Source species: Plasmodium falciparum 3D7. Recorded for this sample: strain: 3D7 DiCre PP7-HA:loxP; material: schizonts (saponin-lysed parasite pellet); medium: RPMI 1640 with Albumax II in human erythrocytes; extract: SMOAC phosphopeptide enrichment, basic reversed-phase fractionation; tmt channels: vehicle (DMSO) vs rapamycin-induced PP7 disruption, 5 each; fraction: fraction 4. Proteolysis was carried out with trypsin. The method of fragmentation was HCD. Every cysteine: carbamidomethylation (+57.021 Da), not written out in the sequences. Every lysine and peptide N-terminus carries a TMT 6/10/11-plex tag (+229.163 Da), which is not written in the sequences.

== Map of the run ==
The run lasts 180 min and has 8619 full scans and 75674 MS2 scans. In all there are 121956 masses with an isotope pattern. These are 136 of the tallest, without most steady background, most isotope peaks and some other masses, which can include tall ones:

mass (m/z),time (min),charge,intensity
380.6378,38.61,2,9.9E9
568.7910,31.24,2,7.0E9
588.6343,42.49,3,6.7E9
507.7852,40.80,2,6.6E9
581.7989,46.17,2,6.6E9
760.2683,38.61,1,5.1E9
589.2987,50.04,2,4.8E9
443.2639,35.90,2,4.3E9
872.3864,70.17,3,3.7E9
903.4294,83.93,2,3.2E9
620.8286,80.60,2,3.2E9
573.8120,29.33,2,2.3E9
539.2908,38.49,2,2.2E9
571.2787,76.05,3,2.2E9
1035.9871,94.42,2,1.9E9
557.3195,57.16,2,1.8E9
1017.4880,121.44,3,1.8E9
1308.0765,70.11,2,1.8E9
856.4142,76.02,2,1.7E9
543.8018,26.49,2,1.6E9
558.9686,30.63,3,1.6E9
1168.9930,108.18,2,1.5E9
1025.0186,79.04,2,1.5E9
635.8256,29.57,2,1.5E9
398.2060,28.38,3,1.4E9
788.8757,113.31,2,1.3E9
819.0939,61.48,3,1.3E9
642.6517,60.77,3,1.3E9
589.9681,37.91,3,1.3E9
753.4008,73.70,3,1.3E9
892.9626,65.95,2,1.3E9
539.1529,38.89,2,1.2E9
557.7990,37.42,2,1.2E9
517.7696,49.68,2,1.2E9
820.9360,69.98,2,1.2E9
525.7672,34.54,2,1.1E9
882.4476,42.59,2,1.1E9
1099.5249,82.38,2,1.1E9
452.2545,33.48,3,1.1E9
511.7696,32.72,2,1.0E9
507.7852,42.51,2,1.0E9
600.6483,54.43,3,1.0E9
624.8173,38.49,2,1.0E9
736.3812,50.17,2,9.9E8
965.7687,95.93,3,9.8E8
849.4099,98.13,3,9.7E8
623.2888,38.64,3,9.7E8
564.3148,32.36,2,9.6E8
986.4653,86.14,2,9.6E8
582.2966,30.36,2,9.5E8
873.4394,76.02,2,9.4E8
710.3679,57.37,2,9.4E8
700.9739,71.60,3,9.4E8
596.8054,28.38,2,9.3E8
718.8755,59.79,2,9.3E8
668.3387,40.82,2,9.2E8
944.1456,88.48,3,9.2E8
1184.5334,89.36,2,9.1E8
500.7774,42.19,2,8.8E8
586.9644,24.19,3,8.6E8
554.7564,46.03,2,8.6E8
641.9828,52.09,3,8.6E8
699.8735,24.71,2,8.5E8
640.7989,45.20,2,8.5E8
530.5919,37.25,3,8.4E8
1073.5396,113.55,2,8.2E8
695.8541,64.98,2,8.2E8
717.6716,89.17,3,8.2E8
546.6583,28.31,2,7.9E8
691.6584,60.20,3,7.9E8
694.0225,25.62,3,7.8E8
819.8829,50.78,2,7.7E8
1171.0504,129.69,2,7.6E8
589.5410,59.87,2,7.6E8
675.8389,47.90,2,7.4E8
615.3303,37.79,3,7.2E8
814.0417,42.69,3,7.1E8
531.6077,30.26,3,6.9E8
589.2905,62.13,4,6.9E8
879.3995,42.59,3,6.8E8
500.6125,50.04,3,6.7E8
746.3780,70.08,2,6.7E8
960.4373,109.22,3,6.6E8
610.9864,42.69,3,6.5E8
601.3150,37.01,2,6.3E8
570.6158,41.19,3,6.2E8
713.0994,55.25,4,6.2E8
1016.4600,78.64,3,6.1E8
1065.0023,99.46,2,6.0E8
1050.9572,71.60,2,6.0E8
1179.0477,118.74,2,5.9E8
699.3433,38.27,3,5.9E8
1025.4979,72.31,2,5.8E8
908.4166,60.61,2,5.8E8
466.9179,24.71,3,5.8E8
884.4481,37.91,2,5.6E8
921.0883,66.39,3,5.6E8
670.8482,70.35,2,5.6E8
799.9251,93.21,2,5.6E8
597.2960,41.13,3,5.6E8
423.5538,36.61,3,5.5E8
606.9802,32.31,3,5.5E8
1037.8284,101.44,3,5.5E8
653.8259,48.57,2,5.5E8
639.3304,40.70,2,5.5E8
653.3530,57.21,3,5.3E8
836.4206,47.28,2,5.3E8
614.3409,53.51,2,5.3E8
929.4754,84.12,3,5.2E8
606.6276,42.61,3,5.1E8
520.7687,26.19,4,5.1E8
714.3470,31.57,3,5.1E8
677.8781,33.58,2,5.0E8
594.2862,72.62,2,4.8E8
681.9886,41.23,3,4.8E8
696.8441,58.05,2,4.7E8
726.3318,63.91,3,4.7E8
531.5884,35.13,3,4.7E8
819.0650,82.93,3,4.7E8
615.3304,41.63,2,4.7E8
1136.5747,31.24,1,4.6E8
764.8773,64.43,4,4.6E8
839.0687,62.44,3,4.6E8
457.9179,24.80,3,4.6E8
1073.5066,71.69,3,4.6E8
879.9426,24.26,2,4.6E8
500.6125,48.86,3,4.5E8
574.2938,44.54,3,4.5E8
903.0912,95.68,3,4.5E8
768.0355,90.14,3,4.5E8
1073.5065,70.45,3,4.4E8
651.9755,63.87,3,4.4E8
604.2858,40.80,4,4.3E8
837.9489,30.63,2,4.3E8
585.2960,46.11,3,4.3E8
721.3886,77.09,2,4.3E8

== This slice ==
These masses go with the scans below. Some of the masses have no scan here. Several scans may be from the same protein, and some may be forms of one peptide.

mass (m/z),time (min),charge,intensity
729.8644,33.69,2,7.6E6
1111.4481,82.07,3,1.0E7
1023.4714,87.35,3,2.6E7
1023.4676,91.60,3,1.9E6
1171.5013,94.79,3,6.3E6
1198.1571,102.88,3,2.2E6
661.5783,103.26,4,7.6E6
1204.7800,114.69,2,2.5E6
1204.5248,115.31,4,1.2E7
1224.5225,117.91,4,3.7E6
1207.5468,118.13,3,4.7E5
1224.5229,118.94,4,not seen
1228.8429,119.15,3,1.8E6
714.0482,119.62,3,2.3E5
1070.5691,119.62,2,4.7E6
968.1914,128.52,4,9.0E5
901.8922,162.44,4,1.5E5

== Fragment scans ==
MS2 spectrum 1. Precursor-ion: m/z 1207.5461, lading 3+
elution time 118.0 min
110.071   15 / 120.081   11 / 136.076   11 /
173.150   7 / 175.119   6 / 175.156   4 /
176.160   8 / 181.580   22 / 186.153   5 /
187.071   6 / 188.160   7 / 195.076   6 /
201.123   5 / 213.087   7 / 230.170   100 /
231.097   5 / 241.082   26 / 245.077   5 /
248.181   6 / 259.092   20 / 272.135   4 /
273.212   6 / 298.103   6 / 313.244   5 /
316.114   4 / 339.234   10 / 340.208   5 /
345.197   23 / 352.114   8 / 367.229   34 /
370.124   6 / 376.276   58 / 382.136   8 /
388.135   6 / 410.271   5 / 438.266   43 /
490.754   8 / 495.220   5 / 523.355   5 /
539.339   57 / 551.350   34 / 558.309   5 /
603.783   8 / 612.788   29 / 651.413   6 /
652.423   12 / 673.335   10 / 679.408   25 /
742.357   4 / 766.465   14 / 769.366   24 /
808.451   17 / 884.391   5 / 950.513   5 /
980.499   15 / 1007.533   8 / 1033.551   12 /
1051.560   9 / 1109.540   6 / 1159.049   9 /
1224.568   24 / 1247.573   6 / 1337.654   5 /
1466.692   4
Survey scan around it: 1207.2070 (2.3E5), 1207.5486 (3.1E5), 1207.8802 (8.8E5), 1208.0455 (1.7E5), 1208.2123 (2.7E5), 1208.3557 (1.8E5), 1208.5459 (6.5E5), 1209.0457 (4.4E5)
Fragment annotation:
376.276 y1
539.339 y2
652.423 y3
766.465 y4
367.229 b1
438.266 b2
551.350 b3
679.408 b4
340.208 b4^2+
808.451 b5
980.499 b7
490.754 b7^2+
1109.540 b8
1224.568 b9
612.788 b9^2+
1337.654 b10
1466.692 b11
950.513 y6-H3PO4
1051.560 y7-H3PO4
603.783 b9-H2O^2+
339.234 a1
410.271 a2
523.355 a3
651.413 a4
187.071 internal-EG
201.123 internal-VT
231.097 internal-EE-CO
241.082 internal-EE-H2O
245.077 internal-DE
259.092 internal-EE
298.103 internal-EEG-H2O
316.114 internal-EEG
370.124 internal-EEE-H2O
388.135 internal-EEE
110.071 immonium H
120.081 immonium F
136.076 immonium Y
230.170 intact tag
Sequence: HALQEGDEDLEEEEEEGFGVTS(ph)DNIYK [probable]; else HALQEGDEDLEEEEEEGFGVT(ph)SDNIYK [outside chance]
Same sequence; the site is what is uncertain.
Source protein: Transcription elongation factor SPT6, putative (PF3D7_1406200, Q8IM32)

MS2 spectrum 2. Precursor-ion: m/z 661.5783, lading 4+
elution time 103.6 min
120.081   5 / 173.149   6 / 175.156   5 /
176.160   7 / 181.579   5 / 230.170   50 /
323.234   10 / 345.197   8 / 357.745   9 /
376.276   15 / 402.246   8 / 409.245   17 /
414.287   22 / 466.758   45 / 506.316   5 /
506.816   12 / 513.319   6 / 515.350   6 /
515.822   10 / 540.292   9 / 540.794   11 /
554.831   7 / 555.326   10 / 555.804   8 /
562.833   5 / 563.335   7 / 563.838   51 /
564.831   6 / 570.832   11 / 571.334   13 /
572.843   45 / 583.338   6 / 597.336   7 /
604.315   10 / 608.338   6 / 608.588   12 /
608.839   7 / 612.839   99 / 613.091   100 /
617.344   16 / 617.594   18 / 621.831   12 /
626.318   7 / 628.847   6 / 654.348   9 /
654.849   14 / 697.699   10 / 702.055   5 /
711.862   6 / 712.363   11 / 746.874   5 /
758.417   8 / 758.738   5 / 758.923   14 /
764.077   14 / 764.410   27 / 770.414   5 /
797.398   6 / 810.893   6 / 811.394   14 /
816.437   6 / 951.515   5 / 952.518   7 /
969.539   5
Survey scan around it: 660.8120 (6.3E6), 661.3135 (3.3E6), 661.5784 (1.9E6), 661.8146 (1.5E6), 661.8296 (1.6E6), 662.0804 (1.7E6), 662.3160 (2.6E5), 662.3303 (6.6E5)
Fragment annotation:
376.276 y1
323.234 y3^2+
345.197 b1
409.245 b3^2+
466.758 b4^2+
540.292 b5^2+
654.348 b7^2+
711.862 b8^2+
515.350 y2-NH3
357.745 y4-H3PO4^2+
414.287 y5-H3PO4^2+
810.893 b10-H3PO4^2+
120.081 immonium F
230.170 intact tag
540.794 b5^2+ iso1
654.849 b7^2+ iso1
712.363 b8^2+ iso1
Sequence: DKDDFIDDS(ph)EIS(ph)LRK [secure]
Source protein: Transcription elongation factor SPT6, putative (PF3D7_1406200, Q8IM32)

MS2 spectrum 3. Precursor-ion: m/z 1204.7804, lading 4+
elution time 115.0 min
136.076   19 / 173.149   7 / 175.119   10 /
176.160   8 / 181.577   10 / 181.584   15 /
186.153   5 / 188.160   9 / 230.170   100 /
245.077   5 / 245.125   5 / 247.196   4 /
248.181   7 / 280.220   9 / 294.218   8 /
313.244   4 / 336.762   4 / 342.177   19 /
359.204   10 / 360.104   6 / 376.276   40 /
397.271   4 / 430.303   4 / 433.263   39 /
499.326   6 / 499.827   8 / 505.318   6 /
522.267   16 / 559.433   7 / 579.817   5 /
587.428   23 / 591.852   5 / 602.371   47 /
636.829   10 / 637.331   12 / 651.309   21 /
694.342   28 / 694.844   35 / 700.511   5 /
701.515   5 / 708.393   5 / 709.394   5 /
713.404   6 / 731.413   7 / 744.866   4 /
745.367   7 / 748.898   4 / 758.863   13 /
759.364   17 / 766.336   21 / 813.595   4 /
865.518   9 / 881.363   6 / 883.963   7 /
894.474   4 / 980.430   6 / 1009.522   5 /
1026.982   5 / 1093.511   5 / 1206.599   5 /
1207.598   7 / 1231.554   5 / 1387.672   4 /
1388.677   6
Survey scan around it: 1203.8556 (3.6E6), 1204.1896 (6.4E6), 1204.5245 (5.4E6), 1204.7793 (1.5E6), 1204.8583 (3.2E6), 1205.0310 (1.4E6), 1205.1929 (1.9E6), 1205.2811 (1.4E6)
Fragment annotation:
175.119 y1
359.204 y3
522.267 y4
651.309 y5
766.336 y6
881.363 y7
980.430 y8
1093.511 y9
1206.599 y10
587.428 b1
294.218 b1^2+
865.518 b3
433.263 b3^2+
636.829 b6^2+
1387.672 b7
694.342 b7^2+
758.863 b8^2+
245.125 y2-NH3
342.177 y3-NH3
559.433 a1
360.104 internal-EDD
136.076 immonium Y
230.170 intact tag
637.331 b6^2+ iso1
694.844 b7^2+ iso1
759.364 b8^2+ iso1
1207.598 y10 iso1
1388.677 b7 iso1
Sequence: KYDYEDDEIESDY(ph)DDEEDQDSKDIIVDDEYPSR as its M+1 isotope [uncertain]; else KYDYEDDEIESDYDDEEDQDS(ph)KDIIVDDEYPSR as its M+1 isotope [outside chance]; else KYDYEDDEIES(ph)DYDDEEDQDSKDIIVDDEYPSR as its M+1 isotope [outside chance]
Same sequence; the site is what is uncertain.
Source protein: Transcription elongation factor SPT6, putative (PF3D7_1406200, Q8IM32)

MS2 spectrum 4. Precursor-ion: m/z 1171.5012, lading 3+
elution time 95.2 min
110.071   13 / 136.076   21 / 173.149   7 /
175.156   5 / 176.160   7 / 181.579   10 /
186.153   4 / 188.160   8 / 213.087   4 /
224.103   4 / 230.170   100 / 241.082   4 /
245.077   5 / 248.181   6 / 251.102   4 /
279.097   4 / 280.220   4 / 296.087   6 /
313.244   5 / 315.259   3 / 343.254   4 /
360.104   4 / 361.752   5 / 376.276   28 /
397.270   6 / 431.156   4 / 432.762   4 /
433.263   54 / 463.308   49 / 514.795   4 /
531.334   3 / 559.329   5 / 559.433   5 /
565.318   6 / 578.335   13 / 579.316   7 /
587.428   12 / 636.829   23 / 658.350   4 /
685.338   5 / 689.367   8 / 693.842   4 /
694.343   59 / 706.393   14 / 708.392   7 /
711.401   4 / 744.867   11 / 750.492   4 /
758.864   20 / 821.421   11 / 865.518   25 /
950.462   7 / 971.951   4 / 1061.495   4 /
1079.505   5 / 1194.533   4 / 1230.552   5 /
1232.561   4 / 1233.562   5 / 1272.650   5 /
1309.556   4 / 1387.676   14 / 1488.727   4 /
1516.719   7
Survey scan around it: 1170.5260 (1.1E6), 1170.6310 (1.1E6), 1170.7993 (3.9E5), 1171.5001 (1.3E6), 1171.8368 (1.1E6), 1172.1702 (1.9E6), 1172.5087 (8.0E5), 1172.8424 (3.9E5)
Fragment annotation:
376.276 y1
463.308 y2
578.335 y3
706.393 y4
821.421 y5
950.462 y6
1079.505 y7
1194.533 y8
1309.556 y9
587.428 b1
750.492 b2
865.518 b3
433.263 b3^2+
514.795 b4^2+
579.316 b5^2+
1272.650 b6
636.829 b6^2+
1387.676 b7
694.343 b7^2+
1516.719 b8
758.864 b8^2+
689.367 y4-NH3
1061.495 y7-H2O
685.338 b7-H2O^2+
971.951 b12-H3PO4^2+
559.433 a1
1488.727 a8
245.077 internal-ED
251.102 internal-YD-CO
279.097 internal-YD
360.104 internal-EDD
136.076 immonium Y
230.170 intact tag
Sequence: KYDYEDDEIES(ph)DYDDEEDQDSK [probable]; else KYDYEDDEIESDY(ph)DDEEDQDSK [outside chance]
Same sequence; the site is what is uncertain.
Source protein: Transcription elongation factor SPT6, putative (PF3D7_1406200, Q8IM32)

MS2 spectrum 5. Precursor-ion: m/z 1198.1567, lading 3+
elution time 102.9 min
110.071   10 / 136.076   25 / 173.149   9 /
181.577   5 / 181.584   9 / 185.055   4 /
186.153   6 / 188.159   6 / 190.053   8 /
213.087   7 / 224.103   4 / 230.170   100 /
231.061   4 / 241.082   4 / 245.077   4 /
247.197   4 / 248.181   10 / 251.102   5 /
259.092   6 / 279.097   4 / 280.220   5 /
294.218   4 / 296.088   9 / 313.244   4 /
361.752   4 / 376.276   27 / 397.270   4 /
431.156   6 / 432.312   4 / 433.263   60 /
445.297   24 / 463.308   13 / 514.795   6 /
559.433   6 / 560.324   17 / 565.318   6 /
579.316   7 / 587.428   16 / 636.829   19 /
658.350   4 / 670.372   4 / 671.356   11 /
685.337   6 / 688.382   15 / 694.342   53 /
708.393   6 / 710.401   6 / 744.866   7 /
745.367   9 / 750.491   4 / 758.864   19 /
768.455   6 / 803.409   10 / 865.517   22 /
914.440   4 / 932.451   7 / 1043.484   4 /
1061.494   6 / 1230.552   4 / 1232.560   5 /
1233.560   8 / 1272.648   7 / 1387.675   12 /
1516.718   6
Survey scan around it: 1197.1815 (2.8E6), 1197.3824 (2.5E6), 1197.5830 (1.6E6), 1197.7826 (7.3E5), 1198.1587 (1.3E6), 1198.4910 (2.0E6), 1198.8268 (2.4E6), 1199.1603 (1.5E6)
Relative to scan 4, this peptide measures about 79.97 Da heavier. Recurring here: scan 4's b5^2+, b6, b6^2+, b7, b7^2+, b8, b8^2+ and y1.
Fragment annotation:
376.276 y1
587.428 b1
294.218 b1^2+
750.491 b2
865.517 b3
433.263 b3^2+
514.795 b4^2+
579.316 b5^2+
1272.648 b6
636.829 b6^2+
1387.675 b7
694.342 b7^2+
1516.718 b8
758.864 b8^2+
445.297 y2-H3PO4
560.324 y3-H3PO4
688.382 y4-H3PO4
803.409 y5-H3PO4
932.451 y6-H3PO4
1061.494 y7-H3PO4
685.337 b7-H2O^2+
914.440 b11-H3PO4^2+
559.433 a1
231.061 internal-DD
241.082 internal-EE-H2O
245.077 internal-ED
251.102 internal-YD-CO
259.092 internal-EE
279.097 internal-YD
136.076 immonium Y
230.170 intact tag
Sequence: KYDYEDDEIES(ph)DYDDEEDQDS(ph)K [probable]; else KYDYEDDEIESDY(ph)DDEEDQDS(ph)K [outside chance]
Same sequence; the site is what is uncertain.
Source protein: Transcription elongation factor SPT6, putative (PF3D7_1406200, Q8IM32)

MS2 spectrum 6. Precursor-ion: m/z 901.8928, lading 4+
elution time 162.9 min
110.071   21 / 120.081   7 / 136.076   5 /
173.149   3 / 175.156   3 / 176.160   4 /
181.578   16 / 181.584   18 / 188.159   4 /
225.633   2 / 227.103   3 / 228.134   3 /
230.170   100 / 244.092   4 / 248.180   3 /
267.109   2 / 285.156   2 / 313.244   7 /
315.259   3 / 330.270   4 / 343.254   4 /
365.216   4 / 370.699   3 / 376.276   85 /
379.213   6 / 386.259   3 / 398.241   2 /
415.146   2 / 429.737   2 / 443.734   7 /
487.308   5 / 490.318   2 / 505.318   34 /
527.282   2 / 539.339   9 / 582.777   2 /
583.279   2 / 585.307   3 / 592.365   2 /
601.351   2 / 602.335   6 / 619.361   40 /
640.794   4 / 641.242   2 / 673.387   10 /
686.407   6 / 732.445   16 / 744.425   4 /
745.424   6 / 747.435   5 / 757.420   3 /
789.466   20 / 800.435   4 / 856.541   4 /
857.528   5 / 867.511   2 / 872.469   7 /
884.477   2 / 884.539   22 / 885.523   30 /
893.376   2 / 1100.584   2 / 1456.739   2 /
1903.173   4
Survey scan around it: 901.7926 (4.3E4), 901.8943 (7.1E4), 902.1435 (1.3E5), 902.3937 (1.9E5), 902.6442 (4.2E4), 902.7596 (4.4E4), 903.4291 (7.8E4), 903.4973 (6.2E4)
Fragment annotation:
376.276 y1
539.339 y2
686.407 y3
872.469 y5
1100.584 y7
343.254 b1
757.420 b4
379.213 b4^2+
443.734 b5^2+
582.777 b7^2+
893.376 b12^2+
370.699 b4-NH3^2+
315.259 a1
592.365 a3
110.071 immonium H
120.081 immonium F
136.076 immonium Y
230.170 intact tag
583.279 b7^2+ iso1
Sequence: IYNHEYDDFDEDEHAS(ph)TNDLGEFYK [uncertain]; else IYNHEYDDFDEDEHAST(ph)NDLGEFYK [outside chance]
Same sequence; the site is what is uncertain.
Source protein: Transcription elongation factor SPT6, putative (PF3D7_1406200, Q8IM32)

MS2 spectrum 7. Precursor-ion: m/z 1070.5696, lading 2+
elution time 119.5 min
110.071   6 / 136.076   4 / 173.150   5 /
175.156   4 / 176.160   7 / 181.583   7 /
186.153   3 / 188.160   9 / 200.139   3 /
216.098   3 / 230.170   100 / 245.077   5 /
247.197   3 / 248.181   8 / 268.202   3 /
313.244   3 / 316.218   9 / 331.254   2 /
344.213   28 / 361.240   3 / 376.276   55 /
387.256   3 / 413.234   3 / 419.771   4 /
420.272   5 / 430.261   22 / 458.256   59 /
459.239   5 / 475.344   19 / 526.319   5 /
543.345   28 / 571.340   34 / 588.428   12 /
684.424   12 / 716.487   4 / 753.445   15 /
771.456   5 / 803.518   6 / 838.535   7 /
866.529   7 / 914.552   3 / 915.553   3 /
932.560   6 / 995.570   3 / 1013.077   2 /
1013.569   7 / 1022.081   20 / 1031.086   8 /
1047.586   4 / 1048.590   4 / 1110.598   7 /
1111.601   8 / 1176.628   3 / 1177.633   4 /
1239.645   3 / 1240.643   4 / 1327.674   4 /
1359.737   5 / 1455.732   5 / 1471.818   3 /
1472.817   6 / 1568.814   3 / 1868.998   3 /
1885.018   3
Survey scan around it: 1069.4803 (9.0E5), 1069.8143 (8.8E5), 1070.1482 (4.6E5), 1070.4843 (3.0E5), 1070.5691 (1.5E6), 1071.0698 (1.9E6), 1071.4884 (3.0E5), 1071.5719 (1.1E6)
Fragment annotation:
376.276 y1
475.344 y2
588.428 y3
716.487 y4
803.518 y5
932.560 y6
1047.586 y7
1176.628 y8
344.213 b1
458.256 b2
571.340 b3
684.424 b4
914.552 y6-H2O
1471.818 y11-H3PO4
753.445 b5-H3PO4
866.529 b6-H3PO4
995.570 b7-H3PO4
1110.598 b8-H3PO4
1239.645 b9-H3PO4
316.218 a1
430.261 a2
543.345 a3
216.098 internal-SQ
245.077 internal-ED
230.170 intact tag
915.553 y6-H2O iso1
1048.590 y7 iso1
1111.601 b8-H3PO4 iso1
1177.633 y8 iso1
1240.643 b9-H3PO4 iso1
Sequence: NNILS(ph)IEDESQLVK [secure]
Source protein: Transcription elongation factor SPT6, putative (PF3D7_1406200, Q8IM32)

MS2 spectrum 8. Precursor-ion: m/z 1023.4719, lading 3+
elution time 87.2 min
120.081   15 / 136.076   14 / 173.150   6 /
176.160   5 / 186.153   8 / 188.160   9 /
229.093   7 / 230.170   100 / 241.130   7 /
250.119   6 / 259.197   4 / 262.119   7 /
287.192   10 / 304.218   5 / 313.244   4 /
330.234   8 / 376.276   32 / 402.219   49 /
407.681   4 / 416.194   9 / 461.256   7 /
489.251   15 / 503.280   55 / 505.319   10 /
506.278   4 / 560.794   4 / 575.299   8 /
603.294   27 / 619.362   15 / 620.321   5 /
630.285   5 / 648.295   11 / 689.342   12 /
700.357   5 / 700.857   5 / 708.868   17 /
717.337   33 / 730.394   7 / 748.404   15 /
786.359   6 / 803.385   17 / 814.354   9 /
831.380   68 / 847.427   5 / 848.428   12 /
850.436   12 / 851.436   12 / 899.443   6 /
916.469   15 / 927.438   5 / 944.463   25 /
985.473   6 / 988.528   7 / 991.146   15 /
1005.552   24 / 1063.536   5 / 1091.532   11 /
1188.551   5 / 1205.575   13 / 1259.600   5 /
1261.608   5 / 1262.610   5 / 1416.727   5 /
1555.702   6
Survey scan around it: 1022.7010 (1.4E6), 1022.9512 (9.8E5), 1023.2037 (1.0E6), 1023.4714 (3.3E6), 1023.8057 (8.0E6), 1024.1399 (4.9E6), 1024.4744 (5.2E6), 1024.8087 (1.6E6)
Fragment annotation:
376.276 y1
505.319 y2
619.362 y3
748.404 y4
1005.552 y6
503.280 y6^2+
560.794 y7^2+
287.192 b1
402.219 b2
489.251 b3
603.294 b4
717.337 b5
831.380 b6
944.463 b7
1091.532 b8
1205.575 b9
730.394 y4-H2O
988.528 y6-NH3
1416.727 y10-H3PO4
708.868 y10-H3PO4^2+
814.354 b6-NH3
927.438 b7-NH3
1188.551 b9-NH3
259.197 a1
461.256 a3
575.299 a4
689.342 a5
803.385 a6
916.469 a7
1063.536 a8
229.093 internal-NN
262.119 internal-FN
120.081 immonium F
136.076 immonium Y
230.170 intact tag
Sequence: GDSNNNLFNYADNLS(ph)DTRENEK [secure]
Source protein: Transcription elongation factor SPT6, putative (PF3D7_1406200, Q8IM32)

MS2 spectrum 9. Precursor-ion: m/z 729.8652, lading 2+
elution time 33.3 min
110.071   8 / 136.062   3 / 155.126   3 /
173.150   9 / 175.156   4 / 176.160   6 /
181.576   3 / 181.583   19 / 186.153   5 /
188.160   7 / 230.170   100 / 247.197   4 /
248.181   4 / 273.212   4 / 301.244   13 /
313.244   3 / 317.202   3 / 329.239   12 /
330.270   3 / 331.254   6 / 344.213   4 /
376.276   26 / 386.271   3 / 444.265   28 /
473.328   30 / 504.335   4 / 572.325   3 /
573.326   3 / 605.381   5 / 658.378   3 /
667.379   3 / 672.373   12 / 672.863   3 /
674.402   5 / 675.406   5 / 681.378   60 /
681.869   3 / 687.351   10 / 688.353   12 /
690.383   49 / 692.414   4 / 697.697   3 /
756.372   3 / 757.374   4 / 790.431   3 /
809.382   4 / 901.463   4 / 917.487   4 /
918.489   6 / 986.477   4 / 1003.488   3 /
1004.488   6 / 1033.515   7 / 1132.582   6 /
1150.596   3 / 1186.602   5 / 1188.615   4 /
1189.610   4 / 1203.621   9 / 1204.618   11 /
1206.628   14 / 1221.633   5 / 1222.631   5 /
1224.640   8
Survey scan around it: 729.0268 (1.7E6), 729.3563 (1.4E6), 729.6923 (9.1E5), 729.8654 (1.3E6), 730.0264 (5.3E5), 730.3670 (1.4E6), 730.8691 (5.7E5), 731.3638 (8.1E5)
Fragment annotation:
376.276 y1
504.335 y2
605.381 y3
329.239 b1
444.265 b2
572.325 b3
687.351 b4
674.402 y4-H3PO4
917.487 y6-H3PO4
756.372 b5-H3PO4
301.244 a1
230.170 intact tag
Sequence: VDQDS(ph)TQK [secure]
Source protein: Transcription elongation factor SPT6, putative (PF3D7_1406200, Q8IM32)

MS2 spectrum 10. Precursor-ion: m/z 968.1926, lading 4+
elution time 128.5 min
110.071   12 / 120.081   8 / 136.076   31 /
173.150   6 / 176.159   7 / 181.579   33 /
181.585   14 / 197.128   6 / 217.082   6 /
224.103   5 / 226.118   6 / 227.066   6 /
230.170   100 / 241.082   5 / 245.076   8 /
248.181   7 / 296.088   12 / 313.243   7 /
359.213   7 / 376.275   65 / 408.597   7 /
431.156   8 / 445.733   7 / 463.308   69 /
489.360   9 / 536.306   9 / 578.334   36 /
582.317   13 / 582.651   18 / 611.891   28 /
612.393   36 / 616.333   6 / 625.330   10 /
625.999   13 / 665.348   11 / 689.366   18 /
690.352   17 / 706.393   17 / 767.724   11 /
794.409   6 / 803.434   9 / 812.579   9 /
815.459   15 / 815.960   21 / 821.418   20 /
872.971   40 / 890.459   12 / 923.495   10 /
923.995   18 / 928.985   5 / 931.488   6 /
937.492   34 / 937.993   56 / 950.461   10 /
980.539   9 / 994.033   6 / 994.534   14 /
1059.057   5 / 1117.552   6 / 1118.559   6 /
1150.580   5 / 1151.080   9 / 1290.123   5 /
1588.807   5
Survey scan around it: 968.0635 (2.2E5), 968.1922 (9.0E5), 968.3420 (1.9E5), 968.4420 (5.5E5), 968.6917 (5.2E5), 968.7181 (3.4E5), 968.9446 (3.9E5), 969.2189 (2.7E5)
Against scan 4, this peptide measures about 357.26 Da heavier. Recurring here: that scan's y1, y2, y3, y4, y5 and y6. Moved by the same mass, divided by the ion's charge: that scan's b3^2+ to 611.891 (b4^2+ here), b6^2+ to 815.459 (b7^2+ here), b7^2+ to 872.971 (b8^2+ here), b8^2+ to 937.492 (b9^2+ here).
Fragment annotation:
376.275 y1
463.308 y2
578.334 y3
706.393 y4
821.418 y5
950.461 y6
611.891 b4^2+
815.459 b7^2+
872.971 b8^2+
582.317 b8^3+
937.492 b9^2+
625.330 b9^3+
994.033 b10^2+
689.366 y4-NH3
928.985 b9-NH3^2+
1150.580 b13-H3PO4^2+
217.082 internal-ED-CO
227.066 internal-ED-H2O
245.076 internal-ED
136.076 immonium Y
230.170 intact tag
582.651 b8^3+ iso1
612.393 b4^2+ iso1
815.960 b7^2+ iso1
937.993 b9^2+ iso1
994.534 b10^2+ iso1
1151.080 b13-H3PO4^2+ iso1
Sequence: KKYDYEDDEIES(ph)DYDDEEDQDSK [probable]; else KKYDYEDDEIESDY(ph)DDEEDQDSK [outside chance]
Same sequence; the site is what is uncertain.
Source protein: Transcription elongation factor SPT6, putative (PF3D7_1406200, Q8IM32)

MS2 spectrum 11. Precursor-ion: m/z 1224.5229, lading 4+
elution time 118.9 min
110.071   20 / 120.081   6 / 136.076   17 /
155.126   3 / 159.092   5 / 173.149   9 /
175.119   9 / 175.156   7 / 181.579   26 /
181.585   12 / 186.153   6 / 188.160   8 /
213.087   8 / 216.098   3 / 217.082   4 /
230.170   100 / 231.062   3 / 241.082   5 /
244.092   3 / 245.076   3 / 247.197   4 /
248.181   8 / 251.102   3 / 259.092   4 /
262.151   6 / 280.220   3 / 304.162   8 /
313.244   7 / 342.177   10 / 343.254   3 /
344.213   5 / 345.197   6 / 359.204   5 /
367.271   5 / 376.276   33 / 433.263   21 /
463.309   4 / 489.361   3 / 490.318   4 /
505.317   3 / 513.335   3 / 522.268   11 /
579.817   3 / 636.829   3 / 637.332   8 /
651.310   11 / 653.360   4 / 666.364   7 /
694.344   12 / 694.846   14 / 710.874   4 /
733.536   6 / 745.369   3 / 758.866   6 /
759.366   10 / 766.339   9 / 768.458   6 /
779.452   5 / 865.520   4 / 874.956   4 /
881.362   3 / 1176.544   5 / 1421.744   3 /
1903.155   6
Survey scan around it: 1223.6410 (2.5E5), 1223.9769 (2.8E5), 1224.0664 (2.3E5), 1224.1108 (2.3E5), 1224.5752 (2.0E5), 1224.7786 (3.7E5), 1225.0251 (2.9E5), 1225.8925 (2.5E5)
Fragment annotation:
175.119 y1
262.151 y2
359.204 y3
522.268 y4
651.310 y5
766.339 y6
881.362 y7
865.520 b3
433.263 b3^2+
636.829 b6^2+
694.344 b7^2+
758.866 b8^2+
342.177 y3-NH3
136.076 immonium Y
230.170 intact tag
694.846 b7^2+ iso1
759.366 b8^2+ iso1
Sequence: KYDYEDDEIES(ph)DYDDEEDQDS(ph)KDIIVDDEYPSR [uncertain]; else KYDYEDDEIESDY(ph)DDEEDQDS(ph)KDIIVDDEYPSR [outside chance]; else KYDYEDDEIES(ph)DY(ph)DDEEDQDSKDIIVDDEYPSR [outside chance]
Same sequence; the site is what is uncertain.
Source protein: Transcription elongation factor SPT6, putative (PF3D7_1406200, Q8IM32)

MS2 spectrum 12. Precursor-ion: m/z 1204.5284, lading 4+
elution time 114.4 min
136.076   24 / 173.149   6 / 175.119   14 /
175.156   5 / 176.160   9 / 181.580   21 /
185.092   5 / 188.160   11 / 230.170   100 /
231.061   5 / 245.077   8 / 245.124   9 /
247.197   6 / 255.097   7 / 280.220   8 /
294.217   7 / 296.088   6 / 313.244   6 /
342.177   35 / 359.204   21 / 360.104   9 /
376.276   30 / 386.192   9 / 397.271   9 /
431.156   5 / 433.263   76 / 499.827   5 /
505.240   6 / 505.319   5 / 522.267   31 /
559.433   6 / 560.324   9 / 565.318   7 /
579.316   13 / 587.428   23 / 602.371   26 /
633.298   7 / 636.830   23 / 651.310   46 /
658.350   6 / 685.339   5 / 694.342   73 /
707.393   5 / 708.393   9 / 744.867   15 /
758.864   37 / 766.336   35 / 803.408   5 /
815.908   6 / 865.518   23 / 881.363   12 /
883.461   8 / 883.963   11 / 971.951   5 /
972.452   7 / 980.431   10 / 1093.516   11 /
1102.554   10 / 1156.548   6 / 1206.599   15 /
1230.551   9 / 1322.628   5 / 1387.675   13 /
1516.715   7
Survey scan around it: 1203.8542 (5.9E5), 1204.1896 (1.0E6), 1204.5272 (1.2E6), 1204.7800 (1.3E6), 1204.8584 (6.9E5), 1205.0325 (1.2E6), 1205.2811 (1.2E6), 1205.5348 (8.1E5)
Relative to scan 5, the neutral mass is about 1222.64 Da heavier. Shared peaks include that scan's b3, b3^2+, b5^2+, b6^2+, b7, b7^2+, b8 and b8^2+.
Fragment annotation:
175.119 y1
359.204 y3
522.267 y4
651.310 y5
766.336 y6
881.363 y7
980.431 y8
1093.516 y9
1206.599 y10
883.461 y13^2+
587.428 b1
294.217 b1^2+
865.518 b3
433.263 b3^2+
579.316 b5^2+
636.830 b6^2+
1387.675 b7
694.342 b7^2+
1516.715 b8
758.864 b8^2+
245.124 y2-NH3
342.177 y3-NH3
505.240 y4-NH3
633.298 y5-H2O
685.339 b7-H2O^2+
971.951 b12-H3PO4^2+
559.433 a1
185.092 internal-PS
231.061 internal-DD
245.077 internal-ED
360.104 internal-EDD
560.324 internal-DSK
136.076 immonium Y
230.170 intact tag
883.963 y13^2+ iso1
972.452 b12-H3PO4^2+ iso1
Sequence: KYDYEDDEIES(ph)DYDDEEDQDSKDIIVDDEYPSR [probable]; else KYDYEDDEIESDY(ph)DDEEDQDSKDIIVDDEYPSR [outside chance]
Same sequence; the site is what is uncertain.
Source protein: Transcription elongation factor SPT6, putative (PF3D7_1406200, Q8IM32)

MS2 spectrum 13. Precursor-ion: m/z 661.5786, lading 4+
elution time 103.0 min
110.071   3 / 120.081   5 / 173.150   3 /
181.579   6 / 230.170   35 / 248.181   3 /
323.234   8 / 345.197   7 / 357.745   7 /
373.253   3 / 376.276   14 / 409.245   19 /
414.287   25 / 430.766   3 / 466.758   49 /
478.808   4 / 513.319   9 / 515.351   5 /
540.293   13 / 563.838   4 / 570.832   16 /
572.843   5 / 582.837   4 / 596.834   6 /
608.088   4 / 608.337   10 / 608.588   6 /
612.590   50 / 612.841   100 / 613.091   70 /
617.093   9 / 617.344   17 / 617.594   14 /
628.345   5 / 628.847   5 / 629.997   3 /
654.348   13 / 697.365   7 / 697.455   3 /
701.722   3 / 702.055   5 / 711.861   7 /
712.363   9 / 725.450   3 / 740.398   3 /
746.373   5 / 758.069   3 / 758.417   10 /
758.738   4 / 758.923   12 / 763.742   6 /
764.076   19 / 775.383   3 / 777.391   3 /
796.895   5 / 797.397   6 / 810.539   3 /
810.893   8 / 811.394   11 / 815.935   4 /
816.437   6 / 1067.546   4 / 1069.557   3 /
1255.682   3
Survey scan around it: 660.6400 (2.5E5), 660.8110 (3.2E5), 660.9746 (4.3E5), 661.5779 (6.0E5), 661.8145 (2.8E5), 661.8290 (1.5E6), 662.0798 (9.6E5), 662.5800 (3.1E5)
Same precursor as scan 2. Shared peaks include scan 2's b1, b3^2+, b4^2+, b5^2+, b7^2+, b8^2+, y1 and y3^2+.
Fragment annotation:
376.276 y1
323.234 y3^2+
345.197 b1
409.245 b3^2+
466.758 b4^2+
540.293 b5^2+
596.834 b6^2+
654.348 b7^2+
711.861 b8^2+
515.351 y2-NH3
357.745 y4-H3PO4^2+
414.287 y5-H3PO4^2+
478.808 y6-H3PO4^2+
746.373 b9-H3PO4^2+
810.893 b10-H3PO4^2+
120.081 immonium F
230.170 intact tag
712.363 b8^2+ iso1
811.394 b10-H3PO4^2+ iso1
Sequence: DKDDFIDDS(ph)EIS(ph)LRK [secure]
Source protein: Transcription elongation factor SPT6, putative (PF3D7_1406200, Q8IM32)

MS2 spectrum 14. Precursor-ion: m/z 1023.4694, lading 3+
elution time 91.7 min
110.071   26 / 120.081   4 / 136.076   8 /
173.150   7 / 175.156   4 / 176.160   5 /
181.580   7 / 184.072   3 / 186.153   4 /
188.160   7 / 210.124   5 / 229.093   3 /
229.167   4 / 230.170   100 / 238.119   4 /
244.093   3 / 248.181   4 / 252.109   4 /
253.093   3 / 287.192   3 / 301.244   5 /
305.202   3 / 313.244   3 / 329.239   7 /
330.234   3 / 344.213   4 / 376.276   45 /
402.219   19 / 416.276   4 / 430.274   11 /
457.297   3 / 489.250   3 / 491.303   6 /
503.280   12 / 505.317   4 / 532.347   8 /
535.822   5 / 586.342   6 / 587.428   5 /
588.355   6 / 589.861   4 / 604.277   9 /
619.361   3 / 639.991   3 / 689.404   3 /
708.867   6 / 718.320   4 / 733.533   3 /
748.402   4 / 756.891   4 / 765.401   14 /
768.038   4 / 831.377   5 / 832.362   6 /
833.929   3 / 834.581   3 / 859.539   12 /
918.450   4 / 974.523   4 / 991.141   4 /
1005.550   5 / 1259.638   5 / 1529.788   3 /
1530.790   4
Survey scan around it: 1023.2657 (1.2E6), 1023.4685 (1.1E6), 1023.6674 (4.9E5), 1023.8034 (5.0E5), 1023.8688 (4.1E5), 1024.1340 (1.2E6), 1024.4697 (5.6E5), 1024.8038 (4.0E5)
The same precursor as scan 8, but 4 min later. The peaks in common include scan 8's b3, b6, y1, y2, y3, y4, y6 and y6^2+.
Fragment annotation:
376.276 y1
505.317 y2
619.361 y3
748.402 y4
1005.550 y6
503.280 y6^2+
287.192 b1
402.219 b2
489.250 b3
831.377 b6
708.867 y10-H3PO4^2+
120.081 immonium F
136.076 immonium Y
230.170 intact tag
Sequence: GDSNNNLFNYADNLS(ph)DTRENEK [probable]
Source protein: Transcription elongation factor SPT6, putative (PF3D7_1406200, Q8IM32)

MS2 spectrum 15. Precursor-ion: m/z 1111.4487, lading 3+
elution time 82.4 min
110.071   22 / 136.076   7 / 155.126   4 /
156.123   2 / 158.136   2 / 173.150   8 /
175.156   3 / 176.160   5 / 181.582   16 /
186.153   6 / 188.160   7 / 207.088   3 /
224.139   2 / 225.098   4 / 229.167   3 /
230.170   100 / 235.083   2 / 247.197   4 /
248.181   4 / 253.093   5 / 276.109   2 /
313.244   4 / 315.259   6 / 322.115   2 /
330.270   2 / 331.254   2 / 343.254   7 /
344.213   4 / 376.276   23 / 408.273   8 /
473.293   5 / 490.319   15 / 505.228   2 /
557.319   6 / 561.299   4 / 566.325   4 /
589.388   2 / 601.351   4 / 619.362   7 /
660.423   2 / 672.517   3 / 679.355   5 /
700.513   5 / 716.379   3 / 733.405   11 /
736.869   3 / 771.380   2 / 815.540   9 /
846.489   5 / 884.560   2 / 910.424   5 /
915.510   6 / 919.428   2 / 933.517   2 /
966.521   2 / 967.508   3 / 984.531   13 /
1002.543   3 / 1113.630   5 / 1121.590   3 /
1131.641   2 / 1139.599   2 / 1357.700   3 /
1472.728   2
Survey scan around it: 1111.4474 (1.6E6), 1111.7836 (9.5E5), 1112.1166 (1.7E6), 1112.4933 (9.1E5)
Fragment annotation:
376.276 y1
490.319 y2
619.362 y3
733.405 y4
846.489 y5
343.254 b1
700.513 b2
815.540 b3
408.273 b3^2+
473.293 y2-NH3
601.351 y3-H2O
716.379 y4-NH3
915.510 y6-H3PO4
1002.543 y7-H3PO4
1139.599 y8-H3PO4
884.560 b4-H3PO4
1113.630 b6-H3PO4
557.319 b6-H3PO4^2+
1357.700 b8-H3PO4
679.355 b8-H3PO4^2+
1472.728 b9-H3PO4
736.869 b9-H3PO4^2+
315.259 a1
672.517 a2
207.088 internal-HS-H2O
225.098 internal-HS
253.093 internal-DH
110.071 immonium H
136.076 immonium Y
230.170 intact tag
Sequence: IKDS(ph)NDEDDS(ph)Y(ph)DHSS(ph)INENK [uncertain]; else IKDS(ph)NDEDDS(ph)Y(ph)DHS(ph)SINENK [uncertain]
Same sequence; the site is what is uncertain.
Source protein: Transcription elongation factor SPT6, putative (PF3D7_1406200, Q8IM32)

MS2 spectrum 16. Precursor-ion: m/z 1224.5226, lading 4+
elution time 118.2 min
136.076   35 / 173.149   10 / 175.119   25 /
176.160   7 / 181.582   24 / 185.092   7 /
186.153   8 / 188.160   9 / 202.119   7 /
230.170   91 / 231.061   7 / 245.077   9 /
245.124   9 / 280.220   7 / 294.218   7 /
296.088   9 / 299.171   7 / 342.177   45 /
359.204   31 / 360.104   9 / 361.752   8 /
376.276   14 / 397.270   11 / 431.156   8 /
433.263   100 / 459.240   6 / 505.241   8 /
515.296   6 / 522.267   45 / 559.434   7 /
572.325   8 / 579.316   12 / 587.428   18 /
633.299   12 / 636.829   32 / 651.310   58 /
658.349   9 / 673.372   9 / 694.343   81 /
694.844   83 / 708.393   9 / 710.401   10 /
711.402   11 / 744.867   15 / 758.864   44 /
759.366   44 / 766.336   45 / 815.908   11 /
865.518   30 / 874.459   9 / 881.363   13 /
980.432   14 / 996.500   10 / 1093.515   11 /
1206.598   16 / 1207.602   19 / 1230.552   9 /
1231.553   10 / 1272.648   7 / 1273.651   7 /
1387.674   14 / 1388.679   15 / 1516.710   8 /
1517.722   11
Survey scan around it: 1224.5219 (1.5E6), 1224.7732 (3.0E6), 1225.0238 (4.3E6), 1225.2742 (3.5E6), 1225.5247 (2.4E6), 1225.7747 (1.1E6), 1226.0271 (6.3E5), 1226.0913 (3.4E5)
Against scan 12, the neutral mass is about 79.98 Da heavier. Shared peaks include scan 12's y3, y4, y5, y6, y7, y8, y9 and y10.
Fragment annotation:
175.119 y1
359.204 y3
522.267 y4
651.310 y5
766.336 y6
881.363 y7
980.432 y8
1093.515 y9
1206.598 y10
1231.553 y18^2+
587.428 b1
294.218 b1^2+
865.518 b3
433.263 b3^2+
579.316 b5^2+
1272.648 b6
636.829 b6^2+
1387.674 b7
694.343 b7^2+
1516.710 b8
758.864 b8^2+
245.124 y2-NH3
342.177 y3-NH3
505.241 y4-NH3
633.299 y5-H2O
874.459 y13-H3PO4^2+
559.434 a1
185.092 internal-PS
231.061 internal-DD
245.077 internal-ED
360.104 internal-EDD
136.076 immonium Y
230.170 intact tag
694.844 b7^2+ iso1
759.366 b8^2+ iso1
1207.602 y10 iso1
1273.651 b6 iso1
1388.679 b7 iso1
1517.722 b8 iso1
Sequence: KYDYEDDEIES(ph)DYDDEEDQDS(ph)KDIIVDDEYPSR [favoured]; else KYDYEDDEIESDY(ph)DDEEDQDS(ph)KDIIVDDEYPSR [outside chance]; else KYDYEDDEIES(ph)DY(ph)DDEEDQDSKDIIVDDEYPSR [outside chance]
Same sequence; the site is what is uncertain.
Source protein: Transcription elongation factor SPT6, putative (PF3D7_1406200, Q8IM32)

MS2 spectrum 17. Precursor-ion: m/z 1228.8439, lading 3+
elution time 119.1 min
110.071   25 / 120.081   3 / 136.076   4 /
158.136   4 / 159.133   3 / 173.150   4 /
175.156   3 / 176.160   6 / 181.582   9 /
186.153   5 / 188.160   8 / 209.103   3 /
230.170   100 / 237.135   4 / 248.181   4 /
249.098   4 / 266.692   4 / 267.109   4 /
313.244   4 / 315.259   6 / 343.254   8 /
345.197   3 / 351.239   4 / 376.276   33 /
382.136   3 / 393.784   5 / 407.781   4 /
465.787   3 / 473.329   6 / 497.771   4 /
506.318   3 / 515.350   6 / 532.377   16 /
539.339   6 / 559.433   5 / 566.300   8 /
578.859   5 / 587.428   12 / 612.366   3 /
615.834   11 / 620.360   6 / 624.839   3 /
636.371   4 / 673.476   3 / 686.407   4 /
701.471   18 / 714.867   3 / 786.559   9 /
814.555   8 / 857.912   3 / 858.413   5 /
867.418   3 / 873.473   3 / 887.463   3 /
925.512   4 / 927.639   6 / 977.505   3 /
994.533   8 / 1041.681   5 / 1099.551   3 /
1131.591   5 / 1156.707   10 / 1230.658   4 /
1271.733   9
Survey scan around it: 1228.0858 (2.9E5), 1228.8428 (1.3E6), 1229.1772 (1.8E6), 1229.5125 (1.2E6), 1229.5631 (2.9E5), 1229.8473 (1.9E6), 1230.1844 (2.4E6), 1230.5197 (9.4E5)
Fragment annotation:
376.276 y1
539.339 y2
686.407 y3
343.254 b1
506.318 b2
620.360 b3
315.259 a1
382.136 internal-DEH
110.071 immonium H
120.081 immonium F
136.076 immonium Y
230.170 intact tag
Sequence: IYNHEY(ph)DDFDEDEHAS(ph)TNDLGEFYK [uncertain]; else IYNHEY(ph)DDFDEDEHAST(ph)NDLGEFYK [outside chance]; else IYNHEYDDFDEDEHAS(ph)T(ph)NDLGEFYK [outside chance]
Same sequence; the site is what is uncertain.
Source protein: Transcription elongation factor SPT6, putative (PF3D7_1406200, Q8IM32)

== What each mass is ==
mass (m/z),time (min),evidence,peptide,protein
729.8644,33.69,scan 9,VDQDS(ph)TQK,"Transcription elongation factor SPT6, putative (Q8IM32)"
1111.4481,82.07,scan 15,IKDS(ph)NDEDDS(ph)Y(ph)DHSS(ph)INENK (site uncertain),"Transcription elongation factor SPT6, putative (Q8IM32)"
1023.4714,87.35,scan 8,GDSNNNLFNYADNLS(ph)DTRENEK,"Transcription elongation factor SPT6, putative (Q8IM32)"
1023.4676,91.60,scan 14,GDSNNNLFNYADNLS(ph)DTRENEK,"Transcription elongation factor SPT6, putative (Q8IM32)"
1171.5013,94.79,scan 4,KYDYEDDEIES(ph)DYDDEEDQDSK (site uncertain),"Transcription elongation factor SPT6, putative (Q8IM32)"
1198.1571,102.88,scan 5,KYDYEDDEIES(ph)DYDDEEDQDS(ph)K (site uncertain),"Transcription elongation factor SPT6, putative (Q8IM32)"
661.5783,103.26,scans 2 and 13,DKDDFIDDS(ph)EIS(ph)LRK,"Transcription elongation factor SPT6, putative (Q8IM32)"
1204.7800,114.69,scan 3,KYDYEDDEIESDY(ph)DDEEDQDSKDIIVDDEYPSR as its M+1 isotope (site uncertain),"Transcription elongation factor SPT6, putative (Q8IM32)"
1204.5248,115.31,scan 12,KYDYEDDEIES(ph)DYDDEEDQDSKDIIVDDEYPSR (site uncertain),"Transcription elongation factor SPT6, putative (Q8IM32)"
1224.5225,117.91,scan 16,KYDYEDDEIES(ph)DYDDEEDQDS(ph)KDIIVDDEYPSR (site uncertain),"Transcription elongation factor SPT6, putative (Q8IM32)"
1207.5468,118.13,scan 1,HALQEGDEDLEEEEEEGFGVTS(ph)DNIYK (site uncertain),"Transcription elongation factor SPT6, putative (Q8IM32)"
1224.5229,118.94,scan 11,KYDYEDDEIES(ph)DYDDEEDQDS(ph)KDIIVDDEYPSR (site uncertain),"Transcription elongation factor SPT6, putative (Q8IM32)"
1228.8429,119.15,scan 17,IYNHEY(ph)DDFDEDEHAS(ph)TNDLGEFYK (site uncertain),"Transcription elongation factor SPT6, putative (Q8IM32)"
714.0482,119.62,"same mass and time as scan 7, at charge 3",NNILS(ph)IEDESQLVK,"Transcription elongation factor SPT6, putative (Q8IM32)"
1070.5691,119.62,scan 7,NNILS(ph)IEDESQLVK,"Transcription elongation factor SPT6, putative (Q8IM32)"
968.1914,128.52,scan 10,KKYDYEDDEIES(ph)DYDDEEDQDSK (site uncertain),"Transcription elongation factor SPT6, putative (Q8IM32)"
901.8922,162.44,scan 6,IYNHEYDDFDEDEHAS(ph)TNDLGEFYK (site uncertain),"Transcription elongation factor SPT6, putative (Q8IM32)"

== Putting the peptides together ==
- Scans 1, 2, 3, 4, 5, 6, 7, 8, 9, 10, 11, 12, 13, 14, 15, 16 and 17: 10 peptides of Transcription elongation factor SPT6, putative (PF3D7_1406200, Q8IM32). These scans cover residues 390-409, 415-429, 432-480, 512-545, 649-673, 694-701 and 716-729 of its 2820 residues.